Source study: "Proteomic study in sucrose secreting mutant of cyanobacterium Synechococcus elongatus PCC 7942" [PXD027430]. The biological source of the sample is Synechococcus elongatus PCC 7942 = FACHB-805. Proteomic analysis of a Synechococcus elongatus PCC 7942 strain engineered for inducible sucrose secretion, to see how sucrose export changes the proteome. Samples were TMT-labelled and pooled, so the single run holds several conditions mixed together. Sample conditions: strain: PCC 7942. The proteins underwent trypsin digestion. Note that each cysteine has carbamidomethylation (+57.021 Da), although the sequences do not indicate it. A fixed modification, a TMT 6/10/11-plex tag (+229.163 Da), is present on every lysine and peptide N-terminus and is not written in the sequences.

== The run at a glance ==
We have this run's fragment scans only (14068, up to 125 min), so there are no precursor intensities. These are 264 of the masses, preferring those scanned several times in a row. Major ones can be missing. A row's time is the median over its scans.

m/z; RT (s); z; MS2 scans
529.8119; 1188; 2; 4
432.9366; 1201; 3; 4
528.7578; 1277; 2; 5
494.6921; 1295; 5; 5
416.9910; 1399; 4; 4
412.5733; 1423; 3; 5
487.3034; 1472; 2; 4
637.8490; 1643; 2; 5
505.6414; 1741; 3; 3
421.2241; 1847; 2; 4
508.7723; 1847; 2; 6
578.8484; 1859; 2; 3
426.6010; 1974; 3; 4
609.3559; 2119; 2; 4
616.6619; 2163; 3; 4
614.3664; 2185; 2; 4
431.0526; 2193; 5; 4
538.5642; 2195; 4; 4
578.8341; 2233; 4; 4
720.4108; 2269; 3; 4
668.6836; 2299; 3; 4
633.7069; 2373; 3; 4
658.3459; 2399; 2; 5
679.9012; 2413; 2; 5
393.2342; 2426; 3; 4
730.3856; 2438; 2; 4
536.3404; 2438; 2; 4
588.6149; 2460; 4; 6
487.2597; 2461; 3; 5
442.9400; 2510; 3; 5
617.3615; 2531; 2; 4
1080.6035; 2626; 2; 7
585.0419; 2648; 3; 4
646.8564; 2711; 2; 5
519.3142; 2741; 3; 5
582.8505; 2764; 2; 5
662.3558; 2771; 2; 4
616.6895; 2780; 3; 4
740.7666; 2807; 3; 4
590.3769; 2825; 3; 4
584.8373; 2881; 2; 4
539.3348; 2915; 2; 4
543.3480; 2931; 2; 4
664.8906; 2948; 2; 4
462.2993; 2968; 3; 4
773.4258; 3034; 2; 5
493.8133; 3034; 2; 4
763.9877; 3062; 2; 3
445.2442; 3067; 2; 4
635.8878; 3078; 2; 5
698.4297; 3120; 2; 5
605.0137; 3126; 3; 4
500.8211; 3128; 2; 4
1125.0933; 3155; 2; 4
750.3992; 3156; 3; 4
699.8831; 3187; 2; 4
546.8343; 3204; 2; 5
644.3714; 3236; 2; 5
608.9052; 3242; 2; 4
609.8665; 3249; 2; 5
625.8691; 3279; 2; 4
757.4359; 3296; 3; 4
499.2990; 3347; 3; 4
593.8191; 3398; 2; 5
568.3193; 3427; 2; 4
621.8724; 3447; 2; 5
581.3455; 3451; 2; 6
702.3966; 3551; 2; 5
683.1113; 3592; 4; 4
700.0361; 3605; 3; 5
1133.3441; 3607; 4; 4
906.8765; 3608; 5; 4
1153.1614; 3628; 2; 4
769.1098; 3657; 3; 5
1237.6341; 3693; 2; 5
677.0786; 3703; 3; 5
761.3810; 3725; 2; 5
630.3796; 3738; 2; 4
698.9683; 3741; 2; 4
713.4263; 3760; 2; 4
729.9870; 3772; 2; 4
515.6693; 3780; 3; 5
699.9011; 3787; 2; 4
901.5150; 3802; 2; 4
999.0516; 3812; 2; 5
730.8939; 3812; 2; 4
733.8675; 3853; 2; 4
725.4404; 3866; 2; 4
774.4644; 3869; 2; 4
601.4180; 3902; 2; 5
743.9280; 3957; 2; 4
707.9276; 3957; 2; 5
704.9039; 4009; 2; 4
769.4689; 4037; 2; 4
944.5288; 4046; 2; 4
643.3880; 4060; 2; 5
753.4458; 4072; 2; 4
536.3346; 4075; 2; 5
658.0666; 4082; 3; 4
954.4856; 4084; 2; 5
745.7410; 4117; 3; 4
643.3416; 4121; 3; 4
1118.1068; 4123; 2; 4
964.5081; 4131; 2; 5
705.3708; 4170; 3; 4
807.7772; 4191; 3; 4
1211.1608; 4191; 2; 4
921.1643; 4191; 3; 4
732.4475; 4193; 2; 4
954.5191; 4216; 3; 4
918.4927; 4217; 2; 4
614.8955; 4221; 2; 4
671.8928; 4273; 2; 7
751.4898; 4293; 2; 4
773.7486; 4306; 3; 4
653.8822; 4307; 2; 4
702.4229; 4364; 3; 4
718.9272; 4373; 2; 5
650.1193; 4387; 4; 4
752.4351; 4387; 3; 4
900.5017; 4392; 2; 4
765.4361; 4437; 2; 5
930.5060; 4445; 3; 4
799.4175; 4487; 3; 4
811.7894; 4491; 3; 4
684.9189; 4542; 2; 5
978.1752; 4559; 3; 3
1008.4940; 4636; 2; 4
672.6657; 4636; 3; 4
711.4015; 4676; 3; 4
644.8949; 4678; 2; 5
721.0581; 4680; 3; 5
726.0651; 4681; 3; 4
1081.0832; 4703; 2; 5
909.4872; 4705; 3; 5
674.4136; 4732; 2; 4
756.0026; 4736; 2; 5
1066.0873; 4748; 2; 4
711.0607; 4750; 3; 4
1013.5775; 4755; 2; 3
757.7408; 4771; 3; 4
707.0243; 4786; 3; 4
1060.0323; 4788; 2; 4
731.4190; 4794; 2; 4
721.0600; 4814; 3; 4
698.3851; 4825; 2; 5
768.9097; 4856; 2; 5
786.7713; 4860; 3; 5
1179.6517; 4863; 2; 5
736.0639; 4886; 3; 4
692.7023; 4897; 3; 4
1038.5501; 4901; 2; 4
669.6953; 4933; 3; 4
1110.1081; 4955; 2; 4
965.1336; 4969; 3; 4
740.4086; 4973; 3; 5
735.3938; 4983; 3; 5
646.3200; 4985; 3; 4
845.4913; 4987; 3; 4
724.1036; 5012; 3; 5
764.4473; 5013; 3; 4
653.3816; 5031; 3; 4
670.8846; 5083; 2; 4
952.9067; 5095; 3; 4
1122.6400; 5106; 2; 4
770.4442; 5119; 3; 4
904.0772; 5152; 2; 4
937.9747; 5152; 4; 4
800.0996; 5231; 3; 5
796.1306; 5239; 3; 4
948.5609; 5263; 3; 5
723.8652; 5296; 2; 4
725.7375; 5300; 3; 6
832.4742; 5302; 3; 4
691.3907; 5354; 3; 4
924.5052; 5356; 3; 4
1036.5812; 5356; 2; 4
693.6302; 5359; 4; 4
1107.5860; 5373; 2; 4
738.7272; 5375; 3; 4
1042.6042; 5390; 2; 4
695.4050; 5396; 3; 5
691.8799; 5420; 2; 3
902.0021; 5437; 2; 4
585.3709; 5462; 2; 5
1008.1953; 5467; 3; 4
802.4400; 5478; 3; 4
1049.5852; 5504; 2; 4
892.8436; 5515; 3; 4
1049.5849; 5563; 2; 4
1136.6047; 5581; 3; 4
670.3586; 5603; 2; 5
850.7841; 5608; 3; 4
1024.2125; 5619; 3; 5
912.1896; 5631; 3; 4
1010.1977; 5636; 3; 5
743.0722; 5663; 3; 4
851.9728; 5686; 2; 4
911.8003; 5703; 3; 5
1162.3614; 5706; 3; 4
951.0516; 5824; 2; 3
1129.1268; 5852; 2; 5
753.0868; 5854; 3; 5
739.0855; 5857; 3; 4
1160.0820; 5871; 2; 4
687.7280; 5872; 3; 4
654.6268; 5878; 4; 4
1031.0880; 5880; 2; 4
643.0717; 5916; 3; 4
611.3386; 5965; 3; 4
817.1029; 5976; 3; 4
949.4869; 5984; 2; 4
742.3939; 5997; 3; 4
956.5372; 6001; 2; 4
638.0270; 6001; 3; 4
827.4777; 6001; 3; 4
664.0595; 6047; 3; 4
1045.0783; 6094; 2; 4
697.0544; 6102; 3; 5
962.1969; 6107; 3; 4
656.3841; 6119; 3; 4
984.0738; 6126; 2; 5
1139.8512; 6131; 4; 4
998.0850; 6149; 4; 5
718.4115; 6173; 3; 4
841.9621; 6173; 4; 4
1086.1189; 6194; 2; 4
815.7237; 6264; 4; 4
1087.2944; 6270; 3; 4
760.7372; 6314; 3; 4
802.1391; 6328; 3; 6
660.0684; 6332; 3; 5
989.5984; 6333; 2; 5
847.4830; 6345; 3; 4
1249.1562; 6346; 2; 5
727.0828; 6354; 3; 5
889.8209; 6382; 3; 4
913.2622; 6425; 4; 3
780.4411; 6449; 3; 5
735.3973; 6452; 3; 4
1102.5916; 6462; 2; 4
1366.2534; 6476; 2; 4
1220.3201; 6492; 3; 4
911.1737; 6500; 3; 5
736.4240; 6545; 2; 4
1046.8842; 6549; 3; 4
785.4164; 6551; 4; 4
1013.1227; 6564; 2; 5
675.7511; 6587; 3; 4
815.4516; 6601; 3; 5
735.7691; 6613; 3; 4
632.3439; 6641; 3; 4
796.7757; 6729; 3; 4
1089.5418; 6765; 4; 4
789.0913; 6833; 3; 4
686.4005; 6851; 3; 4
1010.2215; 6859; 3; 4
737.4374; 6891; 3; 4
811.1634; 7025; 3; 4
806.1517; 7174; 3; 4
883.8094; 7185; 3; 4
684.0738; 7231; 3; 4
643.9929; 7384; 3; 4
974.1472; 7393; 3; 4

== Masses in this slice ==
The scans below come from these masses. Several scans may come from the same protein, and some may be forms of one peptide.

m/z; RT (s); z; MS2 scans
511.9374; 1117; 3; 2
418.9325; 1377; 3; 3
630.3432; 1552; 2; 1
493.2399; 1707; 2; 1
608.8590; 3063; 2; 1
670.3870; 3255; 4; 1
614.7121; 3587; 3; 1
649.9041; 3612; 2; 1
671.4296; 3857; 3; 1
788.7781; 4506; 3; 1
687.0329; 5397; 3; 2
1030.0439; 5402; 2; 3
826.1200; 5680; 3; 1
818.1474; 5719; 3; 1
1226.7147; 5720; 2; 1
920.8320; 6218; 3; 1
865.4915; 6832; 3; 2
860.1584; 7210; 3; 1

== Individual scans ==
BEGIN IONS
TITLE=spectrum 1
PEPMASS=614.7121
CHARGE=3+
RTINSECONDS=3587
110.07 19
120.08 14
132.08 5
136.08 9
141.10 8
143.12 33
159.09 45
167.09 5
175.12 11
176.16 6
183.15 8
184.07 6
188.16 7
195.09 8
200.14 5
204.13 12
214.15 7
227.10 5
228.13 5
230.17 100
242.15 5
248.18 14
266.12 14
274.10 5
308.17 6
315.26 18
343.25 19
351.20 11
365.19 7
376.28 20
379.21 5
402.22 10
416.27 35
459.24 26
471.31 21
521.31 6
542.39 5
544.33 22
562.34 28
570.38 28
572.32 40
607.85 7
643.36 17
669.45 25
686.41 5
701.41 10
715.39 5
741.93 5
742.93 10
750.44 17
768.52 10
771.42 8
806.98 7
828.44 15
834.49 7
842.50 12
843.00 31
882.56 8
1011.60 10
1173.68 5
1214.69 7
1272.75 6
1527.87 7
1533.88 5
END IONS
Putative IDs:
1. IQVVVNELRGEK, 99%
From: Transcription termination/antitermination protein NusA (nusA, Q31LL7)
Matched peaks:
| m/z | ion |
|---|---|
| 230.17 | intact tag |
| 315.26 | a1 |
| 343.25 | b1 |
| 376.28 | y1 |
| 416.27 | y5^2+ |
| 471.31 | b2 |
| 542.39 | a3 |
| 544.33 | y3-H2O |
| 562.34 | y3 |
| 570.38 | b3 |
| 669.45 | b4 |
| 686.41 | y10^2+ |
| 701.41 | y4-NH3 |
| 741.93 | y11-NH3^2+ |
| 750.44 | y11^2+ |
| 768.52 | b5 |
| 882.56 | b6 |
| 1011.60 | b7 |
| 1173.68 | y8 |
| 1272.75 | y9 |

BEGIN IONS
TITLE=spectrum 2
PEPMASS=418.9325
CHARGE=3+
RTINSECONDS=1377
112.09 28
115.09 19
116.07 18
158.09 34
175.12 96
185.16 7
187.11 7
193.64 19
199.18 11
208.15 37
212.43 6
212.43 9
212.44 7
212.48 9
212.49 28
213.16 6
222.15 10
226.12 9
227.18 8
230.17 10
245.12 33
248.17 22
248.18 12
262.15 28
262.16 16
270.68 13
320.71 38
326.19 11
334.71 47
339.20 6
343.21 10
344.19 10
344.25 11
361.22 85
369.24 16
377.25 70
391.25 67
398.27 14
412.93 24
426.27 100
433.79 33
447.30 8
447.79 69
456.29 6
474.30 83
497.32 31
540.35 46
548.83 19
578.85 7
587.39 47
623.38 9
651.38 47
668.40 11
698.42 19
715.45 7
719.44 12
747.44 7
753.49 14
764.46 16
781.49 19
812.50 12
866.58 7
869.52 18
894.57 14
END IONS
Putative IDs:
1. RGPQLIVSR, 99%
From: Transcription termination/antitermination protein NusA (nusA, Q31LL7)
Matched peaks:
| m/z | ion |
|---|---|
| 112.09 | imm(R-NH3) |
| 158.09 | y1-NH3 |
| 175.12 | y1 |
| 185.16 | internal IV-CO |
| 187.11 | internal VS |
| 193.64 | b1^2+ |
| 199.18 | internal LI-CO |
| 213.16 | internal IV |
| 222.15 | b2^2+ |
| 226.12 | internal PQ |
| 227.18 | internal LI |
| 230.17 | intact tag |
| 245.12 | y2-NH3 |
| 262.15 | y2 |
| 262.16 | b3-NH3^2+ |
| 270.68 | b3^2+ |
| 326.19 | b4-NH3^2+ |
| 334.71 | b4^2+ |
| 339.20 | internal PQL |
| 343.21 | y3-H2O |
| 344.19 | y3-NH3 |
| 361.22 | y3 |
| 391.25 | b5^2+ |
| 412.93 | precursor-H2O^3+ |
| 426.27 | b2-NH3 |
| 447.79 | b6^2+ |
| 456.29 | y4-H2O |
| 474.30 | y4 |
| 497.32 | b7^2+ |
| 540.35 | b3 |
| 587.39 | y5 |
| 651.38 | b4-NH3 |
| 668.40 | b4 |
| 698.42 | y6-NH3 |
| 715.45 | y6 |
| 753.49 | a5 |
| 764.46 | b5-NH3 |
| 781.49 | b5 |
| 812.50 | y7 |
| 866.58 | a6 |
| 869.52 | y8 |
| 894.57 | b6 |

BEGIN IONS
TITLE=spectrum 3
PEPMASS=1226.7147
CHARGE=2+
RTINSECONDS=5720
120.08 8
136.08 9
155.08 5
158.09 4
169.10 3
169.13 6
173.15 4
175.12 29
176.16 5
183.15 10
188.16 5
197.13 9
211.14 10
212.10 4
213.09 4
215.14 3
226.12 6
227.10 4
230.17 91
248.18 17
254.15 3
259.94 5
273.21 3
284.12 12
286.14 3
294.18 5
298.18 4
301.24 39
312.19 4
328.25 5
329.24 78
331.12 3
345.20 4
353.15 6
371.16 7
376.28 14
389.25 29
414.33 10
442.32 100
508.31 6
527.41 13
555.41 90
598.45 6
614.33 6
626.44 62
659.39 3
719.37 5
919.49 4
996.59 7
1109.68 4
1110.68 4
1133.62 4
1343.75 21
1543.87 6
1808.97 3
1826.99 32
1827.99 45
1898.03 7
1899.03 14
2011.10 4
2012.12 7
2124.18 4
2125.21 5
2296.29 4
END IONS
Putative IDs:
1. VLLAPGESIPLTLTVSQDLTR, 99%
From: SLH domain-containing protein (sek0027, Q8GMR4)
Matched peaks:
| m/z | ion |
|---|---|
| 155.08 | internal PG |
| 158.09 | y1-NH3 |
| 169.10 | internal AP |
| 175.12 | y1 |
| 183.15 | internal IP-CO |
| 197.13 | internal LT-H2O |
| 211.14 | internal IP |
| 215.14 | internal LT |
| 226.12 | internal APG |
| 230.17 | intact tag |
| 284.12 | internal PGE |
| 294.18 | internal PLT-H2O |
| 298.18 | internal SIP |
| 301.24 | a1 |
| 312.19 | internal PLT |
| 329.24 | b1 |
| 331.12 | internal SQD |
| 371.16 | internal PGES |
| 389.25 | y3 |
| 414.33 | a2 |
| 442.32 | b2 |
| 527.41 | a3 |
| 555.41 | b3 |
| 598.45 | a4 |
| 614.33 | y5-H2O |
| 626.44 | b4 |
| 719.37 | y6 |
| 919.49 | y8 |
| 996.59 | b8 |
| 1109.68 | b9 |
| 1110.68 | b9 13C |
| 1133.62 | y10 |
| 1343.75 | y12 |
| 1543.87 | y14 |
| 1808.97 | y17-H2O |
| 1826.99 | y17 |
| 1827.99 | y17 13C |
| 1898.03 | y18 |
| 1899.03 | y18 13C |
| 2011.10 | y19 |
| 2012.12 | y19 13C |
| 2124.18 | y20 |

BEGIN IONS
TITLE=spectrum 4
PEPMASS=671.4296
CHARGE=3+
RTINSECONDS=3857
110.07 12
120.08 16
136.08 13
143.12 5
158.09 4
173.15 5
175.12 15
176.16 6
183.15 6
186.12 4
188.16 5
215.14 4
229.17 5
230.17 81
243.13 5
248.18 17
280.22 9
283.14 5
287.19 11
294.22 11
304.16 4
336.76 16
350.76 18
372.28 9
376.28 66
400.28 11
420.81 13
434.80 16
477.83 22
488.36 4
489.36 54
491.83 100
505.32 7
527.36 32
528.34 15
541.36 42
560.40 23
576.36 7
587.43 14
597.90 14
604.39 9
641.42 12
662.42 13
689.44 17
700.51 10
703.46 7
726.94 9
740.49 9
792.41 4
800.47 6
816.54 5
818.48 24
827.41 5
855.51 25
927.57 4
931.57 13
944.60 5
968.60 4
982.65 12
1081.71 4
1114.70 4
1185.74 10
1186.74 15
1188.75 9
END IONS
Putative IDs:
1. KLPANVIEEALK, 99%
From: Transcription termination/antitermination protein NusA (nusA, Q31LL7)
Matched peaks:
| m/z | ion |
|---|---|
| 215.14 | internal IE-CO |
| 230.17 | intact tag |
| 243.13 | internal IE |
| 283.14 | internal PAN |
| 294.22 | b1^2+ |
| 350.76 | b2^2+ |
| 376.28 | y1 |
| 434.80 | b4^2+ |
| 489.36 | y2 |
| 491.83 | b5^2+ |
| 541.36 | b6^2+ |
| 560.40 | y3 |
| 587.43 | b1 |
| 597.90 | b7^2+ |
| 662.42 | b8^2+ |
| 689.44 | y4 |
| 700.51 | b2 |
| 726.94 | b9^2+ |
| 800.47 | y5-H2O |
| 818.48 | y5 |
| 931.57 | y6 |
| 982.65 | b5 |
| 1081.71 | b6 |

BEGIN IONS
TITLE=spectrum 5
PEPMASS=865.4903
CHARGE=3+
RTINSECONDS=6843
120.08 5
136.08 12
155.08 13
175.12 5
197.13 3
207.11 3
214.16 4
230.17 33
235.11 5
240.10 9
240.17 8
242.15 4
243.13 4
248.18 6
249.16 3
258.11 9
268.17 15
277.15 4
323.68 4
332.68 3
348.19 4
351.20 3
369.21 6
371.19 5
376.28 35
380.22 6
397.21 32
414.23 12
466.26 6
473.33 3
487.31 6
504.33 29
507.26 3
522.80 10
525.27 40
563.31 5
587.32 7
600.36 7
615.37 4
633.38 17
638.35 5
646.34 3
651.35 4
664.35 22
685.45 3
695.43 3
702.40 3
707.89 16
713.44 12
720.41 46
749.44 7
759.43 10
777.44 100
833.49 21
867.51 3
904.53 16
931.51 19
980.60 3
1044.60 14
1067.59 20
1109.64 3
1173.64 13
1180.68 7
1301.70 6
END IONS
Putative IDs:
1. SM[+15.9949]VTLPGLEQLIYAISEQK, 99%
From: Transcription termination/antitermination protein NusA (nusA, Q31LL7)
Matched peaks:
| m/z | ion |
|---|---|
| 136.08 | imm(Y) |
| 155.08 | internal PG |
| 207.11 | internal YA-CO |
| 214.16 | internal QL-CO |
| 230.17 | intact tag |
| 235.11 | internal YA |
| 240.10 | internal EQ-H2O |
| 242.15 | internal QL |
| 243.13 | internal LE |
| 249.16 | internal IY-CO |
| 258.11 | internal EQ |
| 268.17 | internal LPG |
| 277.15 | internal IY |
| 348.19 | internal IYA |
| 369.21 | internal TLPG |
| 371.19 | internal LEQ |
| 376.28 | y1 |
| 397.21 | internal PGLE |
| 487.31 | y2-NH3 |
| 504.33 | y2 |
| 525.27 | internal PGLEQ |
| 563.31 | b3 |
| 600.36 | b4-CH4SO |
| 615.37 | y3-H2O |
| 633.38 | y3 |
| 638.35 | internal PGLEQL |
| 646.34 | b4-H2O |
| 664.35 | b4 |
| 702.40 | y4-H2O |
| 713.44 | b5-CH4SO |
| 720.41 | y4 |
| 749.44 | a5 |
| 759.43 | b5-H2O |
| 777.44 | b5 |
| 833.49 | y5 |
| 867.51 | b7-CH4SO |
| 904.53 | y6 |
| 931.51 | b7 |
| 980.60 | b8-CH4SO |
| 1044.60 | b8 |
| 1067.59 | y7 |
| 1109.64 | b9-CH4SO |
| 1173.64 | b9 |
| 1180.68 | y8 |
| 1301.70 | b10 |

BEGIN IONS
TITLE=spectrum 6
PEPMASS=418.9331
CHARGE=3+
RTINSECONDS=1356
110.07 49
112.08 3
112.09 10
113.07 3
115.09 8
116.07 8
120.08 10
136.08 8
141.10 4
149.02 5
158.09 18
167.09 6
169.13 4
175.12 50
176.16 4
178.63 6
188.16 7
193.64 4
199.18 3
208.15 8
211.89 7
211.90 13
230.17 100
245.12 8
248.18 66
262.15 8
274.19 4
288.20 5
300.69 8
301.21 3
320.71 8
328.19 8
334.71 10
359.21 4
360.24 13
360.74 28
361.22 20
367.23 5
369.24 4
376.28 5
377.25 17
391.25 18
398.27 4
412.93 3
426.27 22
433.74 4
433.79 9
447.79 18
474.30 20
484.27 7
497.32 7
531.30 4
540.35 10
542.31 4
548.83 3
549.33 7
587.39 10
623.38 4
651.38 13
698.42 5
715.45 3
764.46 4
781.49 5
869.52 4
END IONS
Same precursor as scan 2 and at about the same time. The peaks in common include that scan's b7^2+, y1, y2, y3, y4, y5, y6 and y8.
Putative IDs:
1. RGPQLIVSR, 99%
From: Transcription termination/antitermination protein NusA (nusA, Q31LL7)
Matched peaks:
| m/z | ion |
|---|---|
| 112.09 | imm(R-NH3) |
| 158.09 | y1-NH3 |
| 175.12 | y1 |
| 193.64 | b1^2+ |
| 230.17 | intact tag |
| 245.12 | y2-NH3 |
| 262.15 | y2 |
| 334.71 | b4^2+ |
| 361.22 | y3 |
| 391.25 | b5^2+ |
| 412.93 | precursor-H2O^3+ |
| 426.27 | b2-NH3 |
| 447.79 | b6^2+ |
| 474.30 | y4 |
| 497.32 | b7^2+ |
| 540.35 | b3 |
| 587.39 | y5 |
| 651.38 | b4-NH3 |
| 698.42 | y6-NH3 |
| 715.45 | y6 |
| 764.46 | b5-NH3 |
| 781.49 | b5 |
| 869.52 | y8 |

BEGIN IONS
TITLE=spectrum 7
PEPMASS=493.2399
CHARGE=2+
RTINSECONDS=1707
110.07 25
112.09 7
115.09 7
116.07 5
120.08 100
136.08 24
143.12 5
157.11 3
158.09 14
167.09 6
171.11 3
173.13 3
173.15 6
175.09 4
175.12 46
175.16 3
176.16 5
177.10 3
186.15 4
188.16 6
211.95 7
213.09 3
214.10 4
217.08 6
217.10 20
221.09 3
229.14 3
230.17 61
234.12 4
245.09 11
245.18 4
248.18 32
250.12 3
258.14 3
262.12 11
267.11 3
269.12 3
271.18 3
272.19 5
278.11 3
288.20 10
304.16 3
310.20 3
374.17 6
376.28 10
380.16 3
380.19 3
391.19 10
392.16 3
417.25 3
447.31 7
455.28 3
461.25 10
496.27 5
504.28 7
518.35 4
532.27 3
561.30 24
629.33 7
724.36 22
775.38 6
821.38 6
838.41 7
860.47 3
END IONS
Putative IDs: none found

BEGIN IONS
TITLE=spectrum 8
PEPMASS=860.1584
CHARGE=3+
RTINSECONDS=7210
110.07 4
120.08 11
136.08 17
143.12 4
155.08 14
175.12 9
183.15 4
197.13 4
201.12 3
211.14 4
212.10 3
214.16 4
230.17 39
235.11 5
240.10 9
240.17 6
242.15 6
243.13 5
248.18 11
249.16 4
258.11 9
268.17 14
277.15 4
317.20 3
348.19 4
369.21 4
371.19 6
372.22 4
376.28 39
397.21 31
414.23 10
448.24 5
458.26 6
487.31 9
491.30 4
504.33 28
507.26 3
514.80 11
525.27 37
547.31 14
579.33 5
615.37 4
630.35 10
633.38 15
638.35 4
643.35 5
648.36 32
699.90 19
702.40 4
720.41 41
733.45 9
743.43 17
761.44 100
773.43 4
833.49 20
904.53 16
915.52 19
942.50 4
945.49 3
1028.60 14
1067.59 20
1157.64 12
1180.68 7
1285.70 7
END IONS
Against scan 5, the neutral mass is about 16.00 Da lighter. Shared peaks include scan 5's y1, y2, y3, y4, y5, y6, y7 and y8. Moved by the same mass: that scan's b3 to 547.31, b4 to 648.36, b5 to 761.44, b7 to 915.52, b8 to 1028.60.
Putative IDs:
1. SMVTLPGLEQLIYAISEQK, 99%
From: Transcription termination/antitermination protein NusA (nusA, Q31LL7)
Matched peaks:
| m/z | ion |
|---|---|
| 136.08 | imm(Y) |
| 155.08 | internal PG |
| 183.15 | internal LP-CO |
| 201.12 | internal VT |
| 211.14 | internal LP |
| 214.16 | internal QL-CO |
| 230.17 | intact tag |
| 235.11 | internal YA |
| 240.10 | internal EQ-H2O |
| 242.15 | internal QL |
| 243.13 | internal LE |
| 249.16 | internal IY-CO |
| 258.11 | internal EQ |
| 268.17 | internal LPG |
| 277.15 | internal IY |
| 317.20 | b1 |
| 348.19 | internal IYA |
| 369.21 | internal TLPG |
| 371.19 | internal LEQ |
| 376.28 | y1 |
| 397.21 | internal PGLE |
| 448.24 | b2 |
| 487.31 | y2-NH3 |
| 504.33 | y2 |
| 525.27 | internal PGLEQ |
| 547.31 | b3 |
| 615.37 | y3-H2O |
| 630.35 | b4-H2O |
| 633.38 | y3 |
| 638.35 | internal PGLEQL |
| 648.36 | b4 |
| 702.40 | y4-H2O |
| 720.41 | y4 |
| 733.45 | a5 |
| 743.43 | b5-H2O |
| 761.44 | b5 |
| 833.49 | y5 |
| 904.53 | y6 |
| 915.52 | b7 |
| 1028.60 | b8 |
| 1067.59 | y7 |
| 1157.64 | b9 |
| 1180.68 | y8 |
| 1285.70 | b10 |

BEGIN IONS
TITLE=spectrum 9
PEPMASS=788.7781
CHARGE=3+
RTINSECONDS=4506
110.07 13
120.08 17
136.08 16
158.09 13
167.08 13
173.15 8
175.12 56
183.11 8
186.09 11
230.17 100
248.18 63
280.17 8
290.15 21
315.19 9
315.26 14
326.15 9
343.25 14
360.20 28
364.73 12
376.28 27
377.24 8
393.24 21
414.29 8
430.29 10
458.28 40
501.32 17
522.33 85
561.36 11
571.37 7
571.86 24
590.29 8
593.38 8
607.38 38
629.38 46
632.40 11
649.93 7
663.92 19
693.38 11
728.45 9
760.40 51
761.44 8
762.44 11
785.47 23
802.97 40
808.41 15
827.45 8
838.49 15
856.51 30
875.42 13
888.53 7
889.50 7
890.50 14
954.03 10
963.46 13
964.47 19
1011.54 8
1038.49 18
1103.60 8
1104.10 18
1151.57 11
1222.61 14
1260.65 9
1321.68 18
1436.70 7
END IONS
Putative IDs:
1. IDIKDVALYDAVTEGQR, 99%
From: Transcription termination/antitermination protein NusA (nusA, Q31LL7)
Matched peaks:
| m/z | ion |
|---|---|
| 136.08 | imm(Y) |
| 158.09 | y1-NH3 |
| 175.12 | y1 |
| 186.09 | internal GQ |
| 230.17 | intact tag |
| 315.26 | a1 |
| 343.25 | b1 |
| 360.20 | y3 |
| 430.29 | a2 |
| 458.28 | b2 |
| 522.33 | b5^2+ |
| 571.37 | b3 |
| 571.86 | b6^2+ |
| 590.29 | y5 |
| 607.38 | b7^2+ |
| 663.92 | b8^2+ |
| 760.40 | y7 |
| 802.97 | b10^2+ |
| 838.49 | b11^2+ |
| 875.42 | y8 |
| 954.03 | y15^2+ |
| 1011.54 | y16^2+ |
| 1038.49 | y9 |
| 1151.57 | y10 |
| 1222.61 | y11 |
| 1321.68 | y12 |
| 1436.70 | y13 |

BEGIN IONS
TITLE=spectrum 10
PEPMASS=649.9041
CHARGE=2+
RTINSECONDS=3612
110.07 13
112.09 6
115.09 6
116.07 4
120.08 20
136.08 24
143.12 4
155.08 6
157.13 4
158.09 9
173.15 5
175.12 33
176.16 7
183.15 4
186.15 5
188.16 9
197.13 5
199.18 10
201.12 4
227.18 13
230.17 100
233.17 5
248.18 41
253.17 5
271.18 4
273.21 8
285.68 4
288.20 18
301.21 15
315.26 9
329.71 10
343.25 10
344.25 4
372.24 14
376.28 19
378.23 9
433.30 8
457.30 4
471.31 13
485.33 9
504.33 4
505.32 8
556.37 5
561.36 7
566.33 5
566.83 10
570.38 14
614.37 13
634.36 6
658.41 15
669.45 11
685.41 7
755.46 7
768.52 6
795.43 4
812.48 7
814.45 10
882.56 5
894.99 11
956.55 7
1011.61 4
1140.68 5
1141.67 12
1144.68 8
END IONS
Relative to scan 1, this peptide measures about 543.32 Da lighter. Recurring here: that scan's b1, b2, b3, b4, b5, b6 and b7.
Putative IDs:
1. IQVVVNELR, 99%
From: Transcription termination/antitermination protein NusA (nusA, Q31LL7)
Matched peaks:
| m/z | ion |
|---|---|
| 112.09 | imm(R-NH3) |
| 158.09 | y1-NH3 |
| 175.12 | y1 |
| 230.17 | intact tag |
| 271.18 | y2-NH3 |
| 288.20 | y2 |
| 315.26 | a1 |
| 343.25 | b1 |
| 471.31 | b2 |
| 570.38 | b3 |
| 669.45 | b4 |
| 768.52 | b5 |
| 882.56 | b6 |
| 956.55 | y8 |
| 1011.61 | b7 |
Probably co-isolated: AAIEAEIREVEEK/3 at m/z 649.04, with b2 372.24, y1 376.28, b3 485.33, y2 505.32, b4 614.37, y3 634.36, b5 685.41, b6 814.45

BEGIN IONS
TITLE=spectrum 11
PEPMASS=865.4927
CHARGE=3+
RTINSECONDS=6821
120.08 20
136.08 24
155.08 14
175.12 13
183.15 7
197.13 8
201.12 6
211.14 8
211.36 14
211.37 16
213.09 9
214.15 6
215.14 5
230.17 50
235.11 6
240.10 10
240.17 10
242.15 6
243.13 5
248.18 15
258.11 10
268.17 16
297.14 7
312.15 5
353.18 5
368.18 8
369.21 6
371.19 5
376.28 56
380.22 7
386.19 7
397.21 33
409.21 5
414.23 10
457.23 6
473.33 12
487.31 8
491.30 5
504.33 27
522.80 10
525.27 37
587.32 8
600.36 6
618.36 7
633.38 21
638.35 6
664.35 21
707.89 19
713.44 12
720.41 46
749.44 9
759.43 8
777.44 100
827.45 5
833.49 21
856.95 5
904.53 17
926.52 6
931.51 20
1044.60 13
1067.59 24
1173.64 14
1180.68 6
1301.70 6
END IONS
Same precursor as scan 5 and at about the same time. Recurring here: that scan's y1, y2, y3, y4, y5, y6, y7 and y8.
Putative IDs:
1. SM[+15.9949]VTLPGLEQLIYAISEQK, 99%
From: Transcription termination/antitermination protein NusA (nusA, Q31LL7)
Matched peaks:
| m/z | ion |
|---|---|
| 136.08 | imm(Y) |
| 155.08 | internal PG |
| 183.15 | internal LP-CO |
| 197.13 | internal TL-H2O |
| 201.12 | internal VT |
| 211.14 | internal LP |
| 214.15 | internal QL-CO |
| 215.14 | internal TL |
| 230.17 | intact tag |
| 235.11 | internal YA |
| 240.10 | internal EQ-H2O |
| 242.15 | internal QL |
| 243.13 | internal LE |
| 258.11 | internal EQ |
| 268.17 | internal LPG |
| 353.18 | internal LEQ-H2O |
| 369.21 | internal TLPG |
| 371.19 | internal LEQ |
| 376.28 | y1 |
| 397.21 | internal PGLE |
| 487.31 | y2-NH3 |
| 504.33 | y2 |
| 525.27 | internal PGLEQ |
| 600.36 | b4-CH4SO |
| 633.38 | y3 |
| 638.35 | internal PGLEQL |
| 664.35 | b4 |
| 713.44 | b5-CH4SO |
| 720.41 | y4 |
| 749.44 | a5 |
| 759.43 | b5-H2O |
| 777.44 | b5 |
| 833.49 | y5 |
| 904.53 | y6 |
| 931.51 | b7 |
| 1044.60 | b8 |
| 1067.59 | y7 |
| 1173.64 | b9 |
| 1180.68 | y8 |
| 1301.70 | b10 |

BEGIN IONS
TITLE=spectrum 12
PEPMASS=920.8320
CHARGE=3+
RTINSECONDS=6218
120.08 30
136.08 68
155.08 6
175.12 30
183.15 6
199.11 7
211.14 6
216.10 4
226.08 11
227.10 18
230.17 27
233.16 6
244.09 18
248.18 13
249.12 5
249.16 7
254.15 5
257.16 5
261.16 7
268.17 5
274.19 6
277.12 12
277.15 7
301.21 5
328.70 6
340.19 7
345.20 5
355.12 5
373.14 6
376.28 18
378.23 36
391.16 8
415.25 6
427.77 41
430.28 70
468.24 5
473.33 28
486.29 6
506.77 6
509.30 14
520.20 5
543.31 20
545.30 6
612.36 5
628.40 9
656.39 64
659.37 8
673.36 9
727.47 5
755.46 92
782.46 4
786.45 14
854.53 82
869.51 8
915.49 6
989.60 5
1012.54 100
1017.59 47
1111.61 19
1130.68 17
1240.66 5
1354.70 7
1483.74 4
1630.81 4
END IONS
Putative IDs:
1. ANAGLVVYLFENEVPEIQDGVVR, 99%
From: Transcription termination/antitermination protein NusA (nusA, Q31LL7)
Matched peaks:
| m/z | ion |
|---|---|
| 120.08 | imm(F) |
| 136.08 | imm(Y) |
| 175.12 | y1 |
| 199.11 | internal PE-CO |
| 216.10 | internal EN-CO |
| 226.08 | internal EN-H2O |
| 227.10 | internal PE |
| 230.17 | intact tag |
| 233.16 | internal LF-CO |
| 244.09 | internal EN |
| 249.12 | internal FE-CO |
| 249.16 | internal YL-CO |
| 257.16 | y2-NH3 |
| 261.16 | internal LF |
| 274.19 | y2 |
| 277.12 | internal FE |
| 277.15 | internal YL |
| 301.21 | b1 |
| 340.19 | internal PEI |
| 355.12 | internal ENE-H2O |
| 373.14 | internal ENE |
| 391.16 | internal FEN |
| 415.25 | b2 |
| 430.28 | y4 |
| 468.24 | internal PEIQ |
| 486.29 | b3 |
| 506.77 | y9^2+ |
| 520.20 | internal FENE |
| 543.31 | b4 |
| 545.30 | y5 |
| 628.40 | a5 |
| 656.39 | b5 |
| 673.36 | y6 |
| 727.47 | a6 |
| 755.46 | b6 |
| 786.45 | y7 |
| 854.53 | b7 |
| 915.49 | y8 |
| 989.60 | a8 |
| 1012.54 | y9 |
| 1017.59 | b8 |
| 1111.61 | y10 |
| 1130.68 | b9 |
| 1240.66 | y11 |
| 1354.70 | y12 |
| 1483.74 | y13 |
| 1630.81 | y14 |

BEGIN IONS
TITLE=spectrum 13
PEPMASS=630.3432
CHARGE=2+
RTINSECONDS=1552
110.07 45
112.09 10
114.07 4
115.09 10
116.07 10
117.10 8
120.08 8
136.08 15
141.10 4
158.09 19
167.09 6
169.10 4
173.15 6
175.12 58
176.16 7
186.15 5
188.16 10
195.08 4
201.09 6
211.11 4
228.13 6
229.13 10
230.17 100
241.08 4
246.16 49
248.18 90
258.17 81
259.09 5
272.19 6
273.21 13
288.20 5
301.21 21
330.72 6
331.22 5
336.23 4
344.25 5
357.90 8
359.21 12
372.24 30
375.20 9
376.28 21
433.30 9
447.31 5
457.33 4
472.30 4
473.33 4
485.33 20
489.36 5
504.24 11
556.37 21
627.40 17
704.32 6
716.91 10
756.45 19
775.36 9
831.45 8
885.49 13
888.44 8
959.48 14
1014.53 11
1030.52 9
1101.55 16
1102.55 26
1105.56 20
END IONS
Putative IDs:
1. AAIAAEEEAR, 99%
From: Transcription termination/antitermination protein NusA (nusA, Q31LL7)
Matched peaks:
| m/z | ion |
|---|---|
| 112.09 | imm(R-NH3) |
| 158.09 | y1-NH3 |
| 175.12 | y1 |
| 229.13 | y2-NH3 |
| 230.17 | intact tag |
| 246.16 | y2 |
| 273.21 | a1 |
| 301.21 | b1 |
| 344.25 | a2 |
| 372.24 | b2 |
| 375.20 | y3 |
| 457.33 | a3 |
| 485.33 | b3 |
| 504.24 | y4 |
| 556.37 | b4 |
| 627.40 | b5 |
| 704.32 | y6 |
| 756.45 | b6 |
| 775.36 | y7 |
| 885.49 | b7 |
| 888.44 | y8 |
| 959.48 | y9 |
| 1014.53 | b8 |

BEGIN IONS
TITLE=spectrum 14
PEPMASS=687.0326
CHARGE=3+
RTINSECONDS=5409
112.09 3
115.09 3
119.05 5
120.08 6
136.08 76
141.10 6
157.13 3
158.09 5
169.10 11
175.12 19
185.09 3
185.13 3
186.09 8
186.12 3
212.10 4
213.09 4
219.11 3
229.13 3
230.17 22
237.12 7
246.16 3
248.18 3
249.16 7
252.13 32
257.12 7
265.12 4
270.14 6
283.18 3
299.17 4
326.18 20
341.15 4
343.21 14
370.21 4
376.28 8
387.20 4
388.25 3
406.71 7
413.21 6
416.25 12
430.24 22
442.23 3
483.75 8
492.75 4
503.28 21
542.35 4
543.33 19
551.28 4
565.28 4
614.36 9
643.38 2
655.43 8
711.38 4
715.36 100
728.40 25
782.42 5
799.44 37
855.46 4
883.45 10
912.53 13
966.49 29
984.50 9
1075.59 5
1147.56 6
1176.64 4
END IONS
Putative IDs:
1. WSPDPATYIANALSPAR, 99%
From: Transcription termination/antitermination protein NusA (nusA, Q31LL7)
Matched peaks:
| m/z | ion |
|---|---|
| 112.09 | imm(R-NH3) |
| 136.08 | imm(Y) |
| 141.10 | internal PA-CO |
| 157.13 | internal IA-CO |
| 158.09 | y1-NH3 |
| 169.10 | internal PA |
| 175.12 | y1 |
| 185.09 | internal SP |
| 185.13 | internal IA |
| 186.09 | internal AN |
| 213.09 | internal PD |
| 229.13 | y2-NH3 |
| 230.17 | intact tag |
| 237.12 | internal TY-CO |
| 246.16 | y2 |
| 252.13 | internal PAT-H2O |
| 257.12 | internal ANA |
| 265.12 | internal TY |
| 270.14 | internal PAT |
| 299.17 | y6-NH3^2+ |
| 326.18 | y3-NH3 |
| 343.21 | y3 |
| 370.21 | internal IANA |
| 388.25 | a1 |
| 413.21 | y4-NH3 |
| 416.25 | b1 |
| 430.24 | y4 |
| 503.28 | b2 |
| 543.33 | y5 |
| 614.36 | y6 |
| 711.38 | y7-NH3 |
| 715.36 | b4 |
| 728.40 | y7 |
| 782.42 | y8-NH3 |
| 799.44 | y8 |
| 855.46 | a6 |
| 883.45 | b6 |
| 912.53 | y9 |
| 966.49 | b7-H2O |
| 984.50 | b7 |
| 1075.59 | y10 |
| 1147.56 | b8 |
| 1176.64 | y11 |

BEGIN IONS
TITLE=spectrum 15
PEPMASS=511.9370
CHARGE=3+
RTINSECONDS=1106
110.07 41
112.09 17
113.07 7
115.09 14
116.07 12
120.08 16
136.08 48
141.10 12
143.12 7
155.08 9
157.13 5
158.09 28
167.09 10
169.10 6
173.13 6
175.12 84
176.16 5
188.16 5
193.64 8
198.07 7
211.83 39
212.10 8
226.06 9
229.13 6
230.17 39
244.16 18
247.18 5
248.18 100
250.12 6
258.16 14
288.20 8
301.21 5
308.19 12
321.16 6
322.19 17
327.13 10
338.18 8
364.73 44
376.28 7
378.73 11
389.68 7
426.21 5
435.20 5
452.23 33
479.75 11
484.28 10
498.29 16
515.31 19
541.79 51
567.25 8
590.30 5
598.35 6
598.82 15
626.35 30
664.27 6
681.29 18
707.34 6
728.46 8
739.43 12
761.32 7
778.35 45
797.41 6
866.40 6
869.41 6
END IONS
Putative IDs:
1. REQLPNDNYR, 99%
From: Transcription termination/antitermination protein NusA (nusA, Q31LL7)
Matched peaks:
| m/z | ion |
|---|---|
| 112.09 | imm(R-NH3) |
| 136.08 | imm(Y) |
| 158.09 | y1-NH3 |
| 175.12 | y1 |
| 193.64 | b1^2+ |
| 212.10 | internal PN |
| 230.17 | intact tag |
| 258.16 | b2^2+ |
| 321.16 | y2-NH3 |
| 322.19 | b3^2+ |
| 327.13 | internal PND |
| 338.18 | y2 |
| 378.73 | b4^2+ |
| 389.68 | y6^2+ |
| 435.20 | y3-NH3 |
| 452.23 | y3 |
| 484.28 | b6^2+ |
| 498.29 | b2-NH3 |
| 515.31 | b2 |
| 541.79 | b7^2+ |
| 567.25 | y4 |
| 590.30 | b8-NH3^2+ |
| 598.82 | b8^2+ |
| 626.35 | b3-NH3 |
| 664.27 | y5-NH3 |
| 681.29 | y5 |
| 739.43 | b4-NH3 |
| 761.32 | y6-NH3 |
| 778.35 | y6 |

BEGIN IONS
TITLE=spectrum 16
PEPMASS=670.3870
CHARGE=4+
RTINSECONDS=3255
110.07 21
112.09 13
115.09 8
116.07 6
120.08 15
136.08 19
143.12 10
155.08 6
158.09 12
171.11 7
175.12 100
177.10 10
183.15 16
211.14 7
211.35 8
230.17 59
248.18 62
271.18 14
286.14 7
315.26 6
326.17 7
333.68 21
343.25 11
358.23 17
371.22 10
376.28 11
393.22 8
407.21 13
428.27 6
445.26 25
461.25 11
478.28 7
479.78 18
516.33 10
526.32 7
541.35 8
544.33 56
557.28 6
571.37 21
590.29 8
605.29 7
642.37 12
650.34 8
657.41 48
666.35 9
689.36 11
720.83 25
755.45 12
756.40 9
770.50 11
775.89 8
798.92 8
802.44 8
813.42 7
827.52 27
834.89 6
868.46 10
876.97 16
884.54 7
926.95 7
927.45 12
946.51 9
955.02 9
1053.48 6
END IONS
Putative IDs:
1. QSVILGVSSGLGRPEVEAELPRR, 99%
From: Transcription termination/antitermination protein NusA (nusA, Q31LL7)
Matched peaks:
| m/z | ion |
|---|---|
| 112.09 | imm(R-NH3) |
| 143.12 | internal LG-CO |
| 158.09 | y1-NH3 |
| 171.11 | internal LG |
| 175.12 | y1 |
| 183.15 | internal LP-CO |
| 211.14 | internal LP |
| 230.17 | intact tag |
| 271.18 | y4^2+ |
| 326.17 | internal PEV |
| 358.23 | b1 |
| 371.22 | y6^2+ |
| 428.27 | y3 |
| 445.26 | b2 |
| 516.33 | a3 |
| 526.32 | b3-H2O |
| 544.33 | b3 |
| 657.41 | b4 |
| 770.50 | b5 |
| 827.52 | b6 |
| 868.46 | y16-NH3^2+ |
| 876.97 | y16^2+ |
| 946.51 | y18-NH3^2+ |
| 955.02 | y18^2+ |

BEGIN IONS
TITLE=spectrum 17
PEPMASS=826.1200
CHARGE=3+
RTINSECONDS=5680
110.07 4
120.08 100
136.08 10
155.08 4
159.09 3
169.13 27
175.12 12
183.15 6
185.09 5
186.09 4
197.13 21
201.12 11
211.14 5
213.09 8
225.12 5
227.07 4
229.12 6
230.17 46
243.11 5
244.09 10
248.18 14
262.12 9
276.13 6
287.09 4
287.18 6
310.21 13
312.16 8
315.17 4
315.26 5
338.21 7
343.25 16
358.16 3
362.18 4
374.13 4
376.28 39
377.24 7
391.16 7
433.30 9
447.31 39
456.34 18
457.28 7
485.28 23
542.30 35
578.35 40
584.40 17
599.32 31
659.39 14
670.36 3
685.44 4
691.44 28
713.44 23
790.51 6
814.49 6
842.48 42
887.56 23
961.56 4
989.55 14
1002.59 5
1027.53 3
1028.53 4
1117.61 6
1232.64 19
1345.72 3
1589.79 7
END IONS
Putative IDs:
1. LIQEEFQDLEDPVLMAK, 99%
From: Transcription termination/antitermination protein NusA (nusA, Q31LL7)
Matched peaks:
| m/z | ion |
|---|---|
| 120.08 | imm(F) |
| 169.13 | internal PV-CO |
| 185.09 | internal DP-CO |
| 197.13 | internal PV |
| 201.12 | internal DL-CO |
| 213.09 | internal DP |
| 229.12 | internal DL |
| 230.17 | intact tag |
| 244.09 | internal QD |
| 276.13 | internal FQ |
| 310.21 | internal PVL |
| 312.16 | internal DPV |
| 315.26 | a1 |
| 343.25 | b1 |
| 358.16 | internal DLE |
| 376.28 | y1 |
| 391.16 | internal FQD |
| 447.31 | y2 |
| 456.34 | b2 |
| 578.35 | y3 |
| 584.40 | b3 |
| 685.44 | a4 |
| 691.44 | y4 |
| 713.44 | b4 |
| 790.51 | y5 |
| 814.49 | a5 |
| 842.48 | b5 |
| 887.56 | y6 |
| 961.56 | a6 |
| 989.55 | b6 |
| 1002.59 | y7 |
| 1117.61 | b7 |
| 1232.64 | b8 |
| 1345.72 | b9 |
| 1589.79 | b11 |

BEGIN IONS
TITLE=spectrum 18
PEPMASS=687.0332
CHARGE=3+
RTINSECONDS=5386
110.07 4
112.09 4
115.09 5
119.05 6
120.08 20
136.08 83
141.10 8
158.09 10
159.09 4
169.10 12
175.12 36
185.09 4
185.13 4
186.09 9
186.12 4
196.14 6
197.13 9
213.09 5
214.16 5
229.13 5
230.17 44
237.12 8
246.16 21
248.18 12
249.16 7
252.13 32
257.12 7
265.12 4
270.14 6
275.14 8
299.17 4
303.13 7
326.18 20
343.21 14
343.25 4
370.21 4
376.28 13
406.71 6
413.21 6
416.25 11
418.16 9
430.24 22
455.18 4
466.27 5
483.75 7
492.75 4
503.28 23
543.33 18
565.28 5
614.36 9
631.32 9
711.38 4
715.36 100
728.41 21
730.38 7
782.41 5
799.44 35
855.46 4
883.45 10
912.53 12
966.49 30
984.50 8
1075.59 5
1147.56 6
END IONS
Same precursor as scan 14 and at about the same time. Recurring here: that scan's y3, y4, y5, y6, y7, y8, y9 and y10.
Putative IDs:
1. WSPDPATYIANALSPAR, 99%
From: Transcription termination/antitermination protein NusA (nusA, Q31LL7)
Matched peaks:
| m/z | ion |
|---|---|
| 112.09 | imm(R-NH3) |
| 136.08 | imm(Y) |
| 141.10 | internal PA-CO |
| 158.09 | y1-NH3 |
| 159.09 | imm(W) |
| 169.10 | internal PA |
| 175.12 | y1 |
| 185.09 | internal SP |
| 185.13 | internal IA |
| 186.09 | internal AN |
| 213.09 | internal PD |
| 229.13 | y2-NH3 |
| 230.17 | intact tag |
| 237.12 | internal TY-CO |
| 246.16 | y2 |
| 252.13 | internal PAT-H2O |
| 257.12 | internal ANA |
| 265.12 | internal TY |
| 270.14 | internal PAT |
| 299.17 | y6-NH3^2+ |
| 326.18 | y3-NH3 |
| 343.21 | y3 |
| 370.21 | internal IANA |
| 413.21 | y4-NH3 |
| 416.25 | b1 |
| 430.24 | y4 |
| 503.28 | b2 |
| 543.33 | y5 |
| 614.36 | y6 |
| 711.38 | y7-NH3 |
| 715.36 | b4 |
| 728.41 | y7 |
| 730.38 | y14^2+ |
| 782.41 | y8-NH3 |
| 799.44 | y8 |
| 855.46 | a6 |
| 883.45 | b6 |
| 912.53 | y9 |
| 966.49 | b7-H2O |
| 984.50 | b7 |
| 1075.59 | y10 |
| 1147.56 | b8 |

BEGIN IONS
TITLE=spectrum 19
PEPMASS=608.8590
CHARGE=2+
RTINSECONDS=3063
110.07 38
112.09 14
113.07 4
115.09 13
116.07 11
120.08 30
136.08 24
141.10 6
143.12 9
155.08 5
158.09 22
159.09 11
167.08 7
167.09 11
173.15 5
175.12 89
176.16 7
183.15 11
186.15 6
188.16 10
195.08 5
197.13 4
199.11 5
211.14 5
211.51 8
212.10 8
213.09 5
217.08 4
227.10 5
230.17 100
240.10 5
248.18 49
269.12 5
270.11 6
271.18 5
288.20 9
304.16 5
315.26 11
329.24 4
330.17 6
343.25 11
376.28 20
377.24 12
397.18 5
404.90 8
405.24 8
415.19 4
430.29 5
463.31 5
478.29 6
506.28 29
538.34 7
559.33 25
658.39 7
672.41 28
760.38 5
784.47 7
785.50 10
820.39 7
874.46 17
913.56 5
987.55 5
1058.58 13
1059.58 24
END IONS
Putative IDs:
1. ISELIQER, 99%
From: Transcription termination/antitermination protein NusA (nusA, Q31LL7)
Matched peaks:
| m/z | ion |
|---|---|
| 112.09 | imm(R-NH3) |
| 158.09 | y1-NH3 |
| 175.12 | y1 |
| 230.17 | intact tag |
| 304.16 | y2 |
| 315.26 | a1 |
| 330.17 | internal SEL |
| 343.25 | b1 |
| 415.19 | y3-NH3 |
| 430.29 | b2 |
| 559.33 | b3 |
| 658.39 | y5 |
| 672.41 | b4 |
| 785.50 | b5 |
| 874.46 | y7 |
| 913.56 | b6 |

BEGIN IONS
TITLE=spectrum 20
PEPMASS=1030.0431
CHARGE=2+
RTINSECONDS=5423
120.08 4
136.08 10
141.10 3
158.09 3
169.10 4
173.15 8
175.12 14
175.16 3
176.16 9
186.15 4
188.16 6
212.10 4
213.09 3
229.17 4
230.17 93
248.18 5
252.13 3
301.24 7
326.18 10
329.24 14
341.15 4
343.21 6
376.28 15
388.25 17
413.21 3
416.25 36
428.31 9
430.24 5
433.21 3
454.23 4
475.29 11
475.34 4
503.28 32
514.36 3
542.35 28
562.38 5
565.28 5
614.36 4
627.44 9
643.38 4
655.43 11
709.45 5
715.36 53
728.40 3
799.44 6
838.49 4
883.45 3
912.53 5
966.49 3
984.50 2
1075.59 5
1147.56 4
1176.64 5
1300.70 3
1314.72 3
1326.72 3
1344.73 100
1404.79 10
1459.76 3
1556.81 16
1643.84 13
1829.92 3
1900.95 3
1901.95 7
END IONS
The same neutral mass as scan 14, at another charge and at about the same time. Recurring here: scan 14's y3, y4, y6, y7, y8, y9, y10 and y11.
Putative IDs:
1. WSPDPATYIANALSPAR, 99%
From: Transcription termination/antitermination protein NusA (nusA, Q31LL7)
Matched peaks:
| m/z | ion |
|---|---|
| 136.08 | imm(Y) |
| 141.10 | internal PA-CO |
| 158.09 | y1-NH3 |
| 169.10 | internal PA |
| 175.12 | y1 |
| 213.09 | internal PD |
| 230.17 | intact tag |
| 326.18 | y3-NH3 |
| 343.21 | y3 |
| 388.25 | a1 |
| 413.21 | y4-NH3 |
| 416.25 | b1 |
| 430.24 | y4 |
| 433.21 | internal PATY |
| 475.29 | a2 |
| 503.28 | b2 |
| 614.36 | y6 |
| 715.36 | b4 |
| 728.40 | y7 |
| 799.44 | y8 |
| 883.45 | b6 |
| 912.53 | y9 |
| 966.49 | b7-H2O |
| 984.50 | b7 |
| 1075.59 | y10 |
| 1147.56 | b8 |
| 1176.64 | y11 |
| 1326.72 | y13-H2O |
| 1344.73 | y13 |
| 1459.76 | y14 |
| 1556.81 | y15 |
| 1643.84 | y16 |
Probably co-isolated: VVNIPNELIEFSVK/2 at m/z 1030.11, with y1 376.28, b2 428.31, y2 475.34, b3 542.35, y3 562.38, b4 655.43, y4 709.45, y5 838.49, y10 1404.79

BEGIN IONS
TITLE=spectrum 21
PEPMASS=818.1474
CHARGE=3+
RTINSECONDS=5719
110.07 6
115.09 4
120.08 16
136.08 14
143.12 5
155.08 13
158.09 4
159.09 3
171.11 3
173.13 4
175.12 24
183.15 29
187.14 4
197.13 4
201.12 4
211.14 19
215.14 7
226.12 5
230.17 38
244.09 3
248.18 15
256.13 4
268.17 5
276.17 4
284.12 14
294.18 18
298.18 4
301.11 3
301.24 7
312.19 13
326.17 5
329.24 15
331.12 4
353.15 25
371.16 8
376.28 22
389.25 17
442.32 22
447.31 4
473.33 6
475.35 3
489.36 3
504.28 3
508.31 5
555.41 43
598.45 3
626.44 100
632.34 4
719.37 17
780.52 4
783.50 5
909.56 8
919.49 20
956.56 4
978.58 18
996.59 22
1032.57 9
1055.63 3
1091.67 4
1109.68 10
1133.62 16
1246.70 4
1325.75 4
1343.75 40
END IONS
The same neutral mass as scan 3, at another charge and at about the same time. The peaks in common include scan 3's b8, b9, y1, y3, y6, y8, y10 and y12.
Putative IDs:
1. VLLAPGESIPLTLTVSQDLTR, 99%
From: SLH domain-containing protein (sek0027, Q8GMR4)
Matched peaks:
| m/z | ion |
|---|---|
| 155.08 | internal PG |
| 158.09 | y1-NH3 |
| 173.13 | internal SI-CO |
| 175.12 | y1 |
| 183.15 | internal IP-CO |
| 187.14 | internal LT-CO |
| 197.13 | internal LT-H2O |
| 201.12 | internal SI |
| 211.14 | internal IP |
| 215.14 | internal LT |
| 226.12 | internal APG |
| 230.17 | intact tag |
| 244.09 | internal QD |
| 276.17 | y2 |
| 284.12 | internal PGE |
| 294.18 | internal PLT-H2O |
| 298.18 | internal SIP |
| 301.24 | a1 |
| 312.19 | internal PLT |
| 329.24 | b1 |
| 331.12 | internal SQD |
| 371.16 | internal PGES |
| 389.25 | y3 |
| 442.32 | b2 |
| 504.28 | y4 |
| 555.41 | b3 |
| 598.45 | a4 |
| 626.44 | b4 |
| 632.34 | y5 |
| 719.37 | y6 |
| 780.52 | b6 |
| 909.56 | b7 |
| 919.49 | y8 |
| 978.58 | b8-H2O |
| 996.59 | b8 |
| 1032.57 | y9 |
| 1091.67 | b9-H2O |
| 1109.68 | b9 |
| 1133.62 | y10 |
| 1246.70 | y11 |
| 1325.75 | y12-H2O |
| 1343.75 | y12 |

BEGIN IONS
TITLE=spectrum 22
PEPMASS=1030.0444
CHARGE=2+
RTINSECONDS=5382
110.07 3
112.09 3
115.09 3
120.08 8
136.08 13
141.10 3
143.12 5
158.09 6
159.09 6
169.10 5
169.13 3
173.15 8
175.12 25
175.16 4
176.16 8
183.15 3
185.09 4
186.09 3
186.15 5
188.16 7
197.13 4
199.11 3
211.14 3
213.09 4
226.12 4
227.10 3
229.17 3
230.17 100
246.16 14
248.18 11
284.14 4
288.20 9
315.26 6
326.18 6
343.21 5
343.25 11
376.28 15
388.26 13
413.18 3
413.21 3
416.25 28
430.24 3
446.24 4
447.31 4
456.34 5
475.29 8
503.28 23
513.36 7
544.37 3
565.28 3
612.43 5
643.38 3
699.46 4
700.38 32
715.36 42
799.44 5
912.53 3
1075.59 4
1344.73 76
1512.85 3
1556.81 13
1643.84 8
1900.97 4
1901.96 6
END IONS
Same neutral mass as scan 14, in a different charge state and at about the same time. The peaks in common include that scan's b4, y1, y2, y3, y4, y8, y9 and y10.
Putative IDs:
1. WSPDPATYIANALSPAR, 99%
From: Transcription termination/antitermination protein NusA (nusA, Q31LL7)
Matched peaks:
| m/z | ion |
|---|---|
| 112.09 | imm(R-NH3) |
| 136.08 | imm(Y) |
| 141.10 | internal PA-CO |
| 158.09 | y1-NH3 |
| 159.09 | imm(W) |
| 169.10 | internal PA |
| 175.12 | y1 |
| 185.09 | internal SP |
| 186.09 | internal AN |
| 213.09 | internal PD |
| 230.17 | intact tag |
| 246.16 | y2 |
| 326.18 | y3-NH3 |
| 343.21 | y3 |
| 388.26 | a1 |
| 413.21 | y4-NH3 |
| 416.25 | b1 |
| 430.24 | y4 |
| 475.29 | a2 |
| 503.28 | b2 |
| 715.36 | b4 |
| 799.44 | y8 |
| 912.53 | y9 |
| 1075.59 | y10 |
| 1344.73 | y13 |
| 1556.81 | y15 |
| 1643.84 | y16 |
Probably co-isolated: LLGVSPTLINKYESGEIDPWEIR/3 at m/z 1029.91, with y2 288.20, b2 456.34, b3 513.36, b4 612.43, b5 699.46, y5 700.38

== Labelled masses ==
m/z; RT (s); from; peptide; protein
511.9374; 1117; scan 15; REQLPNDNYR; nusA
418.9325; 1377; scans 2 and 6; RGPQLIVSR; nusA
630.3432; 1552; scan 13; AAIAAEEEAR; nusA
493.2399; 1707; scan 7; unlabelled; -
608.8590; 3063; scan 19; ISELIQER; nusA
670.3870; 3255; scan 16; QSVILGVSSGLGRPEVEAELPRR; nusA
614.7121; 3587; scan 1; IQVVVNELRGEK; nusA
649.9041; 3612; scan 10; IQVVVNELR; nusA
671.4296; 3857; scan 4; KLPANVIEEALK; nusA
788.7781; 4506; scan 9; IDIKDVALYDAVTEGQR; nusA
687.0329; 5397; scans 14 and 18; WSPDPATYIANALSPAR; nusA
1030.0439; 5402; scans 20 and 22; WSPDPATYIANALSPAR; nusA
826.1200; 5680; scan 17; LIQEEFQDLEDPVLMAK; nusA
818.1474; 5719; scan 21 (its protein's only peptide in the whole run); VLLAPGESIPLTLTVSQDLTR; SLH domain-containing protein (Q8GMR4) (rests on one peptide)
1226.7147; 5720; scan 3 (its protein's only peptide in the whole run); VLLAPGESIPLTLTVSQDLTR; SLH domain-containing protein (Q8GMR4) (rests on one peptide)
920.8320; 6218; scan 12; ANAGLVVYLFENEVPEIQDGVVR; nusA
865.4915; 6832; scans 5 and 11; SM[+15.9949]VTLPGLEQLIYAISEQK; nusA
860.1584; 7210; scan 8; SMVTLPGLEQLIYAISEQK; nusA

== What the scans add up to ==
- Scans 1, 2, 4, 5, 6, 8, 9, 10, 11, 12, 13, 14, 15, 16, 17, 18, 19, 20 and 22: 13 peptides of Transcription termination/antitermination protein NusA (nusA, Q31LL7). These scans cover residues 2-32, 142-158, 165-196, 214-245, 289-300, 306-322, 367-391 and 395-404 of its 441 residues.